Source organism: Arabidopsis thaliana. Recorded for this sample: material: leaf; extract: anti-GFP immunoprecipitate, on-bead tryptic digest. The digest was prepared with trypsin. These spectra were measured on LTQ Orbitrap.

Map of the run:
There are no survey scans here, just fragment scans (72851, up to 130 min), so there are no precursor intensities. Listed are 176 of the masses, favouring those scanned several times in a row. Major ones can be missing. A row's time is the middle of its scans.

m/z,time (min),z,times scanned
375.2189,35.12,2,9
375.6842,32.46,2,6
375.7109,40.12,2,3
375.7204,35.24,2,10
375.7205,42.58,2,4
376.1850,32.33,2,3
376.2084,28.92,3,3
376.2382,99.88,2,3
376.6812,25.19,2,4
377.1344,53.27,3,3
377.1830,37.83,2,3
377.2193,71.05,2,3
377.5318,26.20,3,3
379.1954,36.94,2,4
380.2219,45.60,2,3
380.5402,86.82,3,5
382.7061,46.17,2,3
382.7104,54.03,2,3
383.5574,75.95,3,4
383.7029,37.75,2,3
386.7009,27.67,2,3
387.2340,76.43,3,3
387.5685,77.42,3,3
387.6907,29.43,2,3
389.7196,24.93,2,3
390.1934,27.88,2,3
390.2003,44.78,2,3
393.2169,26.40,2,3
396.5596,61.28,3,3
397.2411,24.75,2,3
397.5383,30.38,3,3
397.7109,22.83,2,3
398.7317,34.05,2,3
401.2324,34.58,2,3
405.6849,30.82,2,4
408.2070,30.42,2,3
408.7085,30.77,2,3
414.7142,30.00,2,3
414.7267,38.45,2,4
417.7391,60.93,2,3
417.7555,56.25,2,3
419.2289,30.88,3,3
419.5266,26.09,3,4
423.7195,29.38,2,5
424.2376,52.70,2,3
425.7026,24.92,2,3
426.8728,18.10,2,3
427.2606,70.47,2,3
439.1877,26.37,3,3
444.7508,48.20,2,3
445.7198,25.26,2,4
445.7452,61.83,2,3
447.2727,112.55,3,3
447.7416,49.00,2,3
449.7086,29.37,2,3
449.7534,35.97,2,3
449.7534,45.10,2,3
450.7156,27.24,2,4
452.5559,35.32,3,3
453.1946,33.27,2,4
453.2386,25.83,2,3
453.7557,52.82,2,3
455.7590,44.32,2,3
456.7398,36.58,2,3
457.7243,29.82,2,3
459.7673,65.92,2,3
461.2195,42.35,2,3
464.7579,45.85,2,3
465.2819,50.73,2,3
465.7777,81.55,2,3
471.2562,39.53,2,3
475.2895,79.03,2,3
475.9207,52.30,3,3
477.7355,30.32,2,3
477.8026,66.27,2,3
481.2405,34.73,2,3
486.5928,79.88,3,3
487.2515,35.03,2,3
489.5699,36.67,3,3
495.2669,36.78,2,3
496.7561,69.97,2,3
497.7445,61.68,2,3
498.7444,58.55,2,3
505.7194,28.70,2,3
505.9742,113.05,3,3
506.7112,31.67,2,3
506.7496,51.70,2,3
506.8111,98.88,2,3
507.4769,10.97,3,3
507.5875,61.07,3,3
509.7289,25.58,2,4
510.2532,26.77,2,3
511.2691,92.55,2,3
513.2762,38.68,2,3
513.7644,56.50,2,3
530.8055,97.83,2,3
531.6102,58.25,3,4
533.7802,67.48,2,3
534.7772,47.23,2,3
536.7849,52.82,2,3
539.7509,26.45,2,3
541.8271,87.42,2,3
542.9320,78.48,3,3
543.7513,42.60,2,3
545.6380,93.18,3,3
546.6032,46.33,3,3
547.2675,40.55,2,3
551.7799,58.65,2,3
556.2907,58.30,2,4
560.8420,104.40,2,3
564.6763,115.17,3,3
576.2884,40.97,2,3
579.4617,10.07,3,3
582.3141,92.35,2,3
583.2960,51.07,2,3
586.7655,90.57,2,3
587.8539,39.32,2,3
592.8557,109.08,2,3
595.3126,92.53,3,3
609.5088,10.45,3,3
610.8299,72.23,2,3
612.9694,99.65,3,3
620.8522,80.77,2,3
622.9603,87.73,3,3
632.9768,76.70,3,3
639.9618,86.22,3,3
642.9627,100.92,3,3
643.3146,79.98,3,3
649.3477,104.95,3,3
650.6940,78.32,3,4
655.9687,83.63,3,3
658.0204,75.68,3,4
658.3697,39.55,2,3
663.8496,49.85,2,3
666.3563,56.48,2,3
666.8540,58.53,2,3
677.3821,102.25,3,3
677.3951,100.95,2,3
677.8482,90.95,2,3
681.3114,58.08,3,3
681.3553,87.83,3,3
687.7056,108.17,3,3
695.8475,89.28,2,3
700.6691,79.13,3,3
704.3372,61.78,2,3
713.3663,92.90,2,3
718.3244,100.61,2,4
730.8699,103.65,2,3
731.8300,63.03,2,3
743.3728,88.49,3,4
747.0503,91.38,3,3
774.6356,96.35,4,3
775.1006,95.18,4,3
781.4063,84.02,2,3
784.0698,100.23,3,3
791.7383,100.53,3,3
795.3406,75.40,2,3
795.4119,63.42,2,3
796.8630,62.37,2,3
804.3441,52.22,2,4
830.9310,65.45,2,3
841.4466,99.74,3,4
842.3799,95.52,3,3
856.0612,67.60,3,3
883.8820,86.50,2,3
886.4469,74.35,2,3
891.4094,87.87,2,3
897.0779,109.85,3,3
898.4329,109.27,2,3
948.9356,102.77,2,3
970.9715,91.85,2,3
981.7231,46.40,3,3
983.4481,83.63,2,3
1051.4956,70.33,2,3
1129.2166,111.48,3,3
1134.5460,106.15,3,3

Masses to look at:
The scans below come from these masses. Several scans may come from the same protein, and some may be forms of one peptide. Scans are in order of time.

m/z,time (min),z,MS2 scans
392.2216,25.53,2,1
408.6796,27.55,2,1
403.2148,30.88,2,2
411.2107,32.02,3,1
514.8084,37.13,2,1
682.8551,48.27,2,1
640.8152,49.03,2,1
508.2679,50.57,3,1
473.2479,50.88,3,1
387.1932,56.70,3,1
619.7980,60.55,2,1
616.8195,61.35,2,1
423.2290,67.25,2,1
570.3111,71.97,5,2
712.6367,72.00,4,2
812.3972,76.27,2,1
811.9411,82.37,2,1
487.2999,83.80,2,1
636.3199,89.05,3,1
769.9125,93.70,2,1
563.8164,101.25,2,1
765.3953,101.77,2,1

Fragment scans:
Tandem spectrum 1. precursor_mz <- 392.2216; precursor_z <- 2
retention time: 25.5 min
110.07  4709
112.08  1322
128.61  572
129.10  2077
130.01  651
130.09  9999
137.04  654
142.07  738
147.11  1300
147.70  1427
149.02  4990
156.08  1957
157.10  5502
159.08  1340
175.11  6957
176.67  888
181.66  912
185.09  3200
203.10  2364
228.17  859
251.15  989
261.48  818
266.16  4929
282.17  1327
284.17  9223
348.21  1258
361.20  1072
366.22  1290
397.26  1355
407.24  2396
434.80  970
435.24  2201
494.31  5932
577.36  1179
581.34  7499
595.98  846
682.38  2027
Ranking:
1. TTSPIHK (99%)
From: ATP synthase subunit beta, chloroplastic (atpB, P19366)
What each peak is: y1 (147.11); y2 (284.17); y3 (397.26); y4 (494.31); y5 (581.34); y6 (682.38); b2 (203.10); y1-18 (129.10); y1-17 (130.09); y2-18 (266.16); y5-18^2+ (282.17); b2-18 (185.09); a2 (175.11); int(IH) (251.15); int(SPIH) (435.24); Imm-H (110.07)

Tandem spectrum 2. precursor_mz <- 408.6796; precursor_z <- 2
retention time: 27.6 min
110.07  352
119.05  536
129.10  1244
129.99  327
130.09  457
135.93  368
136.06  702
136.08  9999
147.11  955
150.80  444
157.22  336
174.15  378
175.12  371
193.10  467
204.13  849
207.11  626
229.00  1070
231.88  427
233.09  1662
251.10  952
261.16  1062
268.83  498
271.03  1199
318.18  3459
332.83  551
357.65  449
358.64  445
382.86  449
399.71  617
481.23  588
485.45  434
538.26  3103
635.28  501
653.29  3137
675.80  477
Ranking:
1. YDGYGGGK (99%)
From: DNA/RNA-binding protein Alba-like domain-containing protein (AN1_LOCUS12035, A0A654F4V6)
What each peak is: y1 (147.11); y2 (204.13); y3 (261.16); y4 (318.18); y5 (481.23); y6 (538.26); y7 (653.29); y1-18 (129.10); y1-17 (130.09); y7-18 (635.28); a2 (251.10); Imm-Y (136.08)

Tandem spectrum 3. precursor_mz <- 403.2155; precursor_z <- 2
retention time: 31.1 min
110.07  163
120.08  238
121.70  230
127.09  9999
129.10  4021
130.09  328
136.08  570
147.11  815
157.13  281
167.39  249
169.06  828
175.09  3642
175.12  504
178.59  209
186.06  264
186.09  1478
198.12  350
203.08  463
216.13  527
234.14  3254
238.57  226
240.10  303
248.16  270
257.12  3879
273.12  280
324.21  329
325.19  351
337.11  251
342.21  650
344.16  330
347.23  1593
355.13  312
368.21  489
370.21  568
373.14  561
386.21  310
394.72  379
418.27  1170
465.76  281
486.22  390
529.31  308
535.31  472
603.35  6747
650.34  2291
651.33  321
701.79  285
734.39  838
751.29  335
Ranking:
1. AMGQAISK (99%)
From: DNA/RNA-binding protein Alba-like domain-containing protein (AN1_LOCUS12035, A0A654F4V6)
What each peak is: y1 (147.11); y2 (234.14); y3 (347.23); y4 (418.27); y6 (603.35); y7 (734.39); b2 (203.08); y1-18 (129.10); y1-17 (130.09); y2-18 (216.13); a2 (175.09); int(GQA) (257.12); int(GQAI) (370.21)

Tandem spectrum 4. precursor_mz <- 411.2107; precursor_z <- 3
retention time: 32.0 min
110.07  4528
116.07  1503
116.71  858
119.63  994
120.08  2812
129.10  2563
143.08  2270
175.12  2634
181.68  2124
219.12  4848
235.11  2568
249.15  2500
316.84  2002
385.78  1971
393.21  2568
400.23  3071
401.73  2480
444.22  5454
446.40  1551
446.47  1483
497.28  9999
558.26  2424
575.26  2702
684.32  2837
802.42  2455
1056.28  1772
Ranking:
1. STPGSPAHPPGAR (90%)
From: Phospholipase-like protein (PEARLI 4) family protein (At4g38550, A0A1P8B5D8)
What each peak is: y1 (175.12); y4 (400.23); y5 (497.28); y5^2+ (249.15); y8 (802.42); y8^2+ (401.73); y8-17^2+ (393.21); Imm-H (110.07)

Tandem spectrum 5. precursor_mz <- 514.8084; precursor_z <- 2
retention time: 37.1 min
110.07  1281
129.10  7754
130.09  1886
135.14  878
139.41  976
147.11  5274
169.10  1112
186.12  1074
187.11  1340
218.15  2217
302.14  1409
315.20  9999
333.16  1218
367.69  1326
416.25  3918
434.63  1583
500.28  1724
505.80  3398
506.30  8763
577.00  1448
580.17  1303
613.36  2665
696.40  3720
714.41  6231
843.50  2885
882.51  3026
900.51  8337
Ranking:
1. KGSGGLITPAK (99%)
From: Probable nucleolar protein 5-1 (NOP5-1, O04658)
What each peak is: y1 (147.11); y2 (218.15); y3 (315.20); y4 (416.25); y9 (843.50); y10 (900.51); b2 (186.12); b6 (500.28); b7 (613.36); b8 (714.41); b10 (882.51); y1-18 (129.10); y1-17 (130.09); b2-17 (169.10); b8-18 (696.40); parent-18^2+ (505.80); parent-17^2+ (506.30)

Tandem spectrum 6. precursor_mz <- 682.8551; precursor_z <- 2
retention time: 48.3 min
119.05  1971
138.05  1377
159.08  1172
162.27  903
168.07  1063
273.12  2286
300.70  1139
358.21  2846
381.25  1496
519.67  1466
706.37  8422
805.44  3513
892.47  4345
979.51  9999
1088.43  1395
Ranking:
1. TGGGLSSVGGGSSTIK (90%)
From: Keratin, type II cytoskeletal 6B (KRT6B, P04259, Homo sapiens) (or a close relative), a common contaminant
What each peak is: y8 (706.37); y9 (805.44); y10 (892.47); y11 (979.51); b2 (159.08); b4 (273.12)

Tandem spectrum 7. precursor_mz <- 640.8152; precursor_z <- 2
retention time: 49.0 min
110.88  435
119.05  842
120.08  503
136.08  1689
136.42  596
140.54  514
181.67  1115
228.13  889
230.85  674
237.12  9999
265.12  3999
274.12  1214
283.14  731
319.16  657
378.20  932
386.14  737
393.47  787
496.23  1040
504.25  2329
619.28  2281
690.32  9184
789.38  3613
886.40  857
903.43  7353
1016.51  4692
Ranking:
1. TYLNVADNSGAR (99%)
From: Large ribosomal subunit protein uL14c (rpl14, P56792)
What each peak is: y5 (504.25); y6 (619.28); y7 (690.32); y8 (789.38); y9 (903.43); y10 (1016.51); b2 (265.12); b3 (378.20); y9-17 (886.40); a2 (237.12); int(LN) (228.13); Imm-Y (136.08)

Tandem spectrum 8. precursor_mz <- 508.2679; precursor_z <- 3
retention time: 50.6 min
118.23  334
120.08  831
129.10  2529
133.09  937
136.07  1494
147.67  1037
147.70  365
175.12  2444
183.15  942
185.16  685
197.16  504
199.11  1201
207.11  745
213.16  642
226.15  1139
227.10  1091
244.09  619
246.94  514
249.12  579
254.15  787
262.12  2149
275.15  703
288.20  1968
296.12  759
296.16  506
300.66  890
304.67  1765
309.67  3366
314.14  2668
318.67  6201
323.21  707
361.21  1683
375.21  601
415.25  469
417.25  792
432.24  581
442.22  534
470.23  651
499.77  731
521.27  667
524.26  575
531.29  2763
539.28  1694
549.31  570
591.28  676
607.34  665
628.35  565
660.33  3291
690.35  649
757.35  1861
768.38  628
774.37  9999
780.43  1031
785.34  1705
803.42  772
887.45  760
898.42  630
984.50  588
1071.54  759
Ranking:
1. PKPESPINENEIR (99%)
From: DNA/RNA-binding protein Alba-like domain-containing protein (AN1_LOCUS12035, A0A654F4V6)
What each peak is: y1 (175.12); y2 (288.20); y3 (417.25); y4 (531.29); y5 (660.33); y6 (774.37); y7 (887.45); y8 (984.50); y9 (1071.54); b2 (226.15); b3 (323.21); b5 (539.28); b6^2+ (318.67); b7^2+ (375.21); b8^2+ (432.24); y6-17 (757.35); b5-18 (521.27); b6-18^2+ (309.67); int(PE-28) (199.11); int(PE) (227.10); int(NE) (244.09); int(PES-18) (296.12); int(PES) (314.14)

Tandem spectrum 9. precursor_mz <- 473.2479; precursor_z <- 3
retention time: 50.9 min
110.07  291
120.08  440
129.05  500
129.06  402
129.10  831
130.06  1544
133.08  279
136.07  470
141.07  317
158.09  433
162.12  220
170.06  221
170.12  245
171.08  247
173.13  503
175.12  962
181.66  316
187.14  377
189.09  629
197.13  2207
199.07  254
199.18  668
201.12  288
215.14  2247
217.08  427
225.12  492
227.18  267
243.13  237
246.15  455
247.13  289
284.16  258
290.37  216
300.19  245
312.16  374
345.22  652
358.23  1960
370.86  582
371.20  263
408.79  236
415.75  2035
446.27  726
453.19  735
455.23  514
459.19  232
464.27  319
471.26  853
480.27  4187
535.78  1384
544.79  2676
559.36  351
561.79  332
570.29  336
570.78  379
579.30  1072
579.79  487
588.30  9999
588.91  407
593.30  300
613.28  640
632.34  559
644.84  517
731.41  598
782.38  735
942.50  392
Ranking:
1. ELSEEDRLTVAR (99%)
From: ATP synthase subunit beta, chloroplastic (atpB, P19366)
What each peak is: y1 (175.12); y2 (246.15); y3 (345.22); y4 (446.27); y5 (559.36); y6^2+ (358.23); y7^2+ (415.75); y8^2+ (480.27); y9^2+ (544.79); y10^2+ (588.30); y11^2+ (644.84); b2 (243.13); y1-17 (158.09); y8-17 (942.50); y8-18^2+ (471.26); y9-18^2+ (535.78); y10-18^2+ (579.30); y10-17^2+ (579.79); b2-18 (225.12); b3-18 (312.16); a2 (215.14); int(LS-28) (173.13); int(SE-28) (189.09); int(LS) (201.12); int(SE) (217.08)

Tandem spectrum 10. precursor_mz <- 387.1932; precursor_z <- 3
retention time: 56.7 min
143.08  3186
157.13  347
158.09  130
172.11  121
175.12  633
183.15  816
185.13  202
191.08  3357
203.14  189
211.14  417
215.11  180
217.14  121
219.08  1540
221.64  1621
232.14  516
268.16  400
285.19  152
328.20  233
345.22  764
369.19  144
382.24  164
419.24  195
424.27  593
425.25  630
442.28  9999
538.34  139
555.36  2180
Ranking:
1. SNASPFHPFR (60%)
From: Phospholipase-like protein (PEARLI 4) family protein (At4g38550, A0A1P8B5D8), if the peptide is right
What each peak is: y1 (175.12); y3 (419.24); y1-17 (158.09)

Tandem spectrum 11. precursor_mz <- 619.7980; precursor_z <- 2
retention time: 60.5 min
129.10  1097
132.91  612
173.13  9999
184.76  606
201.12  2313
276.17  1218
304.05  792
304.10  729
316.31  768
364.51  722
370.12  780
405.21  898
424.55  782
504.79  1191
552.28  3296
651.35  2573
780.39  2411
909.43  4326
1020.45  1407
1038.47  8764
Ranking:
1. TVEEEVFETR (99%)
From: Villin-2 (VLN2, O81644)
What each peak is: y2 (276.17); y3 (405.21); y4 (552.28); y5 (651.35); y6 (780.39); y7 (909.43); y8 (1038.47); b2 (201.12); a2 (173.13)

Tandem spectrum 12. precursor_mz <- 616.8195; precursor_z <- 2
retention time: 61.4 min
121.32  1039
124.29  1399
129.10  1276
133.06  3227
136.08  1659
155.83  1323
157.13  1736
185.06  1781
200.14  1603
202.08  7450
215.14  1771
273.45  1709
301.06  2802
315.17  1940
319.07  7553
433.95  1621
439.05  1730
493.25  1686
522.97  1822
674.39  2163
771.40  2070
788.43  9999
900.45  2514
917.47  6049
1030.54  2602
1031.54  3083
Ranking:
1. SNLENSIEAVR via the M+1 peak (90%)
From: At5g46840 (MZA15.26, Q9LUK6)
What each peak is: y6 (674.39); y7 (788.43); y8 (917.47); y9 (1030.54); b2 (202.08); b3 (315.17); y7-17 (771.40); y8-17 (900.45); b2-17 (185.06); y9 M+1 (1031.54)

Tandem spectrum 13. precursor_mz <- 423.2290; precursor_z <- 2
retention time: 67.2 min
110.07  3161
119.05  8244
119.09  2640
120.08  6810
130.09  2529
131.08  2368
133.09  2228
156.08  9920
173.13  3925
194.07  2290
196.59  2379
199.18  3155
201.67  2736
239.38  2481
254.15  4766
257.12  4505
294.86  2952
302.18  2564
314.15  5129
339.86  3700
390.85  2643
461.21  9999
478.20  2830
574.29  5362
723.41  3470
Ranking:
1. ASLLFGTH (99%)
From: Villin-2 (VLN2, O81644)
What each peak is: y1 (156.08); y2 (257.12); y3 (314.15); y4 (461.21); y5 (574.29); b3-18 (254.15); a2 (131.08); Imm-H (110.07); Imm-F (120.08)

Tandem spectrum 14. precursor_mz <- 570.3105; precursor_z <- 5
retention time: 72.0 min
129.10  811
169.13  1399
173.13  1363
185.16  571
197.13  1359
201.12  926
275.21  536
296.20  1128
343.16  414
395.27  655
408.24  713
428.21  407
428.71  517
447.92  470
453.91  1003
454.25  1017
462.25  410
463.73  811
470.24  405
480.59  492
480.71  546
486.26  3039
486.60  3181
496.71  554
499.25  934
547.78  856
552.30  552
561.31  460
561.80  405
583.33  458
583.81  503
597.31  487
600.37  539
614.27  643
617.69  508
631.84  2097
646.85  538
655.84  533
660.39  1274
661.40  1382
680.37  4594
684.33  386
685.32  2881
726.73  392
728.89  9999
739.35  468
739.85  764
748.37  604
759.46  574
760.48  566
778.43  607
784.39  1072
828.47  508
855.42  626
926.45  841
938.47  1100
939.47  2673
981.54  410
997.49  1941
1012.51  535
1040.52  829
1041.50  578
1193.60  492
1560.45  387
Ranking:
1. KPEDGSAVAAAPVVVPPPVEEAHPVEKK (99%)
From: Dehydrin ERD14 (ERD14, P42763)
What each peak is: y2 (275.21); y5 (600.37); y11^2+ (631.84); y12^2+ (680.37); y12^3+ (453.91); y13^2+ (728.89); y13^3+ (486.26); y14^2+ (778.43); y17^3+ (617.69); b7 (685.32); b7^2+ (343.16); b8 (784.39); b9 (855.42); b10 (926.45); b10^2+ (463.73); b11 (997.49); b11^2+ (499.25); b12^2+ (547.78); b13 (1193.60); b13^2+ (597.31); b14^2+ (646.85); y1-18 (129.10); int(PV-28) (169.13); int(PV) (197.13); int(PVV) (296.20); int(PVVV) (395.27); y12^3+ M+1 (454.25); y13^3+ M+1 (486.60)

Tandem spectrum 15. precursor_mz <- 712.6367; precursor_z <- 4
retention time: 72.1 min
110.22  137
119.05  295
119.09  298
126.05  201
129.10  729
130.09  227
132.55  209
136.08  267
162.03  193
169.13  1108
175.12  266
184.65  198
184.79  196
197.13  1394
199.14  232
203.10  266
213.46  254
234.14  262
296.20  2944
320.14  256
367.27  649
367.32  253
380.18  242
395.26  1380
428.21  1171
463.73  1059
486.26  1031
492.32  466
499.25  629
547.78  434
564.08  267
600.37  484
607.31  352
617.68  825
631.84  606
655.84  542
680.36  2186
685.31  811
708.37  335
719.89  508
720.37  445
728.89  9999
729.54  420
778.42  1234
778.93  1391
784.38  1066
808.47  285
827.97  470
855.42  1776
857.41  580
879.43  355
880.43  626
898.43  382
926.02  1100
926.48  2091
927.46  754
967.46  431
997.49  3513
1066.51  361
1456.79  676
The same neutral mass as scan 14, at another charge and at about the same time. Shared peaks include scan 14's b12^2+, y5, y11^2+, y12^2+, y13^2+, y13^3+, y14^2+ and y17^3+.
Ranking:
1. KPEDGSAVAAAPVVVPPPVEEAHPVEKK (90%)
From: Dehydrin ERD14 (ERD14, P42763)
What each peak is: y5 (600.37); y7 (808.47); y11^2+ (631.84); y12^2+ (680.36); y13 (1456.79); y13^2+ (728.89); y13^3+ (486.26); y14^2+ (778.42); y15^2+ (827.97); y17^2+ (926.02); y17^3+ (617.68); b7 (685.31); b8 (784.38); b9 (855.42); b9^2+ (428.21); b10^2+ (463.73); b11 (997.49); b11^2+ (499.25); b12^2+ (547.78); y1-18 (129.10); y1-17 (130.09); y13-18^2+ (719.89); y13-17^2+ (720.37); int(PV-28) (169.13); int(PV) (197.13); int(VV) (199.14); int(PVV) (296.20); int(PVVV) (395.26); int(PVVVP) (492.32); y14^2+ M+1 (778.93)

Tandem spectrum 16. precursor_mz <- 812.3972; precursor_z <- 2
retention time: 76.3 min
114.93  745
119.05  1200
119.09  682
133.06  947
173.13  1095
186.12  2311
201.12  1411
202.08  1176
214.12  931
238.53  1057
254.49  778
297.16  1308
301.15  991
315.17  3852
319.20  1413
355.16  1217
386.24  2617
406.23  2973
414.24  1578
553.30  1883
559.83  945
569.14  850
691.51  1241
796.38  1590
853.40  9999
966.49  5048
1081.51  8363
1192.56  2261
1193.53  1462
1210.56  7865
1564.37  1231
Ranking:
1. LSNVEDLGNEFSTAK (99%)
From: Probable nucleolar protein 5-1 (NOP5-1, O04658)
What each peak is: y3 (319.20); y4 (406.23); y5 (553.30); y7 (796.38); y8 (853.40); y9 (966.49); y10 (1081.51); y11 (1210.56); b2 (201.12); b3 (315.17); b4 (414.24); y11-17 (1193.53); b3-18 (297.16); a2 (173.13); a4 (386.24); int(NV-28) (186.12); int(SN) (202.08); int(NV) (214.12); int(SNV) (301.15)

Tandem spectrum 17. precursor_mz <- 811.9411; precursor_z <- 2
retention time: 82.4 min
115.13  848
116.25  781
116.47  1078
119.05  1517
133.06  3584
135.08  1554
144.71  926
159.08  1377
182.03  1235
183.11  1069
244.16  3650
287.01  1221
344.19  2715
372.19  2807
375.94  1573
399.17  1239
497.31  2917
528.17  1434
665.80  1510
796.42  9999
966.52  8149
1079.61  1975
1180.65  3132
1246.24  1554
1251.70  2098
Ranking:
1. AGSGVATLGLPDSPGVPK (90%)
From: Glutamate-1-semialdehyde 2,1-aminomutase 1, chloroplastic (GSA1, P42799) (or a close relative)
What each peak is: y2 (244.16); y5 (497.31); y8 (796.42); y10 (966.52); y11 (1079.61); y12 (1180.65); y13 (1251.70); b5 (372.19); a5 (344.19)

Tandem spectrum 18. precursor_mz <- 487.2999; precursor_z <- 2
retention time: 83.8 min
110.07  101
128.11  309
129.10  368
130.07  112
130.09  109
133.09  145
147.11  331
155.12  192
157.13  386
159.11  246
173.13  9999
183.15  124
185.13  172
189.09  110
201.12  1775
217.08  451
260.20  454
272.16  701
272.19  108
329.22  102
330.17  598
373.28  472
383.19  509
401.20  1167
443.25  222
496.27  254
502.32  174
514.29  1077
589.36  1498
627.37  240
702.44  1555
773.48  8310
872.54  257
Ranking:
1. TVAISEILK (99%)
From: DNA/RNA-binding protein Alba-like domain-containing protein (AN1_LOCUS12035, A0A654F4V6)
What each peak is: y1 (147.11); y2 (260.20); y3 (373.28); y4 (502.32); y5 (589.36); y6 (702.44); y7 (773.48); y8 (872.54); b2 (201.12); b3 (272.16); y1-18 (129.10); y1-17 (130.09); a2 (173.13); int(AI-28) (157.13); int(AI) (185.13); int(SE-28) (189.09); int(SE) (217.08); int(ISE) (330.17); int(AISE) (401.20); int(ISEI) (443.25)

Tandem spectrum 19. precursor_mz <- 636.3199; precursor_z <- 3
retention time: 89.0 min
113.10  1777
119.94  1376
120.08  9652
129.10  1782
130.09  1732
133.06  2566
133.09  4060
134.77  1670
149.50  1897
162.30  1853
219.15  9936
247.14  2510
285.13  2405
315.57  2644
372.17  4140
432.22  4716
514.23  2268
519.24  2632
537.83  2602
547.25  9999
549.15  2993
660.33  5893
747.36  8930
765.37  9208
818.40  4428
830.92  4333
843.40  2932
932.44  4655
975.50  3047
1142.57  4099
Ranking:
1. FVYAHFPINASIDGNNK (99%)
From: Large ribosomal subunit protein uL6x (RPL9D, Q9SZX9)
What each peak is: y4 (432.22); y5 (547.25); y6 (660.33); y7 (747.36); y8 (818.40); y9 (932.44); y11 (1142.57); y15^2+ (830.92); b2 (247.14); b6 (765.37); b8 (975.50); y1-18 (129.10); y1-17 (130.09); a2 (219.15); int(HF) (285.13); int(YAH) (372.17); int(YAHF) (519.24); Imm-F (120.08)

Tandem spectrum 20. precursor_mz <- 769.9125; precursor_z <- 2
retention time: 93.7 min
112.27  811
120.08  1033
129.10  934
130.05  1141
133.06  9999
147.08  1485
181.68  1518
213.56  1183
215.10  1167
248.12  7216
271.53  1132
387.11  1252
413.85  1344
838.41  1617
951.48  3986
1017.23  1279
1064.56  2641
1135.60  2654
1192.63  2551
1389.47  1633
Ranking:
1. TALSHVDNLIAGVTQ (99%)
From: Large ribosomal subunit protein uL6x (RPL9D, Q9SZX9)
What each peak is: y1 (147.08); y2 (248.12); b8 (838.41); b9 (951.48); b10 (1064.56); b11 (1135.60); b12 (1192.63); y1-17 (130.05); int(VD) (215.10)

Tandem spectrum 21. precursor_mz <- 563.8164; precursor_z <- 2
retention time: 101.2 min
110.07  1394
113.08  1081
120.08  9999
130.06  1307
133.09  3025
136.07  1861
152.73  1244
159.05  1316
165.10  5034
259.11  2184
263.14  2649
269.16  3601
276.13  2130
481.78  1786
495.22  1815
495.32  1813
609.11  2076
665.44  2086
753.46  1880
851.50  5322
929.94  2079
Ranking:
1. FQGEAVLLHL (90%)
From: Phospholipase-like protein (PEARLI 4) family protein (At4g38550, A0A1P8B5D8)
What each peak is: y2 (269.16); y4 (495.32); y6 (665.44); y8 (851.50); b2 (276.13); y9-17^2+ (481.78); b2-17 (259.11); Imm-H (110.07); Imm-F (120.08)

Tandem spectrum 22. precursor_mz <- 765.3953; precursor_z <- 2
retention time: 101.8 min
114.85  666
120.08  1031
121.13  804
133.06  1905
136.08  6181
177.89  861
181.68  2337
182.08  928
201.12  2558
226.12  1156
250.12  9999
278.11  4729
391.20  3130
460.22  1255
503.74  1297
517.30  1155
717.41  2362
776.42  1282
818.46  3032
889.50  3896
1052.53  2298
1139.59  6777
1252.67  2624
Ranking:
1. NYISYATSLLQEK (99%)
From: DNA/RNA-binding protein Alba-like domain-containing protein (AN1_LOCUS12035, A0A654F4V6)
What each peak is: y4 (517.30); y6 (717.41); y7 (818.46); y8 (889.50); y10 (1139.59); y11 (1252.67); b2 (278.11); b3 (391.20); b4-18 (460.22); a2 (250.12); int(IS) (201.12); Imm-Y (136.08)

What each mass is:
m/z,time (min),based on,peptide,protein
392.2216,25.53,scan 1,TTSPIHK,atpB
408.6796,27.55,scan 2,YDGYGGGK,DNA/RNA-binding protein Alba-like domain-containing protein (A0A654F4V6)
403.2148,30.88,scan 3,AMGQAISK,DNA/RNA-binding protein Alba-like domain-containing protein (A0A654F4V6)
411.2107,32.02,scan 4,STPGSPAHPPGAR,Phospholipase-like protein (PEARLI 4) family protein (A0A1P8B5D8)
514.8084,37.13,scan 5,KGSGGLITPAK,NOP5-1
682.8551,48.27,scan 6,TGGGLSSVGGGSSTIK,"KRT6B of Homo sapiens (or a close relative), a contaminant"
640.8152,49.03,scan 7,TYLNVADNSGAR,rpl14
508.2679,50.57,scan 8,PKPESPINENEIR,DNA/RNA-binding protein Alba-like domain-containing protein (A0A654F4V6)
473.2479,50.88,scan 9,ELSEEDRLTVAR,atpB
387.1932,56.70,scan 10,SNASPFHPFR (uncertain),"Phospholipase-like protein (PEARLI 4) family protein (A0A1P8B5D8), if the peptide is right"
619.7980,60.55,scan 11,TVEEEVFETR,VLN2
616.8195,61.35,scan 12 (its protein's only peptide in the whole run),SNLENSIEAVR via the M+1 peak,MZA15.26 (rests on one peptide)
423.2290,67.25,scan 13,ASLLFGTH,VLN2
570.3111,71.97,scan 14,KPEDGSAVAAAPVVVPPPVEEAHPVEKK,ERD14
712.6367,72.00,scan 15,KPEDGSAVAAAPVVVPPPVEEAHPVEKK,ERD14
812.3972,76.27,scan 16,LSNVEDLGNEFSTAK,NOP5-1
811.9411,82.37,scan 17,AGSGVATLGLPDSPGVPK,GSA1 (or a close relative)
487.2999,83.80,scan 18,TVAISEILK,DNA/RNA-binding protein Alba-like domain-containing protein (A0A654F4V6)
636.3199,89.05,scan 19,FVYAHFPINASIDGNNK,RPL9D
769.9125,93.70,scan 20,TALSHVDNLIAGVTQ,RPL9D
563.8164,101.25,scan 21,FQGEAVLLHL,Phospholipase-like protein (PEARLI 4) family protein (A0A1P8B5D8)
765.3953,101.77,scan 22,NYISYATSLLQEK,DNA/RNA-binding protein Alba-like domain-containing protein (A0A654F4V6)

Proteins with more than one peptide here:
- Scans 1 and 9: 2 peptides of ATP synthase subunit beta, chloroplastic (atpB, P19366). These scans cover residues 128-134 and 412-423 of its 498 residues.
- Scans 2, 3, 8, 18 and 22: 5 peptides of DNA/RNA-binding protein Alba-like domain-containing protein (AN1_LOCUS12035, A0A654F4V6). These scans cover residues 10-22, 31-43, 52-68 and 366-373 of its 414 residues.
- Scans 4 and 21: 2 peptides of Phospholipase-like protein (PEARLI 4) family protein (At4g38550, A0A1P8B5D8). These scans cover residues 28-40 and 640-649 of its 649 residues. Scan 10 may belong here too.
- Scans 5 and 16: 2 peptides of Probable nucleolar protein 5-1 (NOP5-1, O04658). These scans cover residues 22-36 and 423-433 of its 533 residues.
- Scans 11 and 13: 2 peptides of Villin-2 (VLN2, O81644). These scans cover residues 129-138 and 733-740 of its 976 residues.
- Scans 19 and 20: 2 peptides of Large ribosomal subunit protein uL6x (RPL9D, Q9SZX9). These scans cover residues 75-89 and 97-113 of its 194 residues.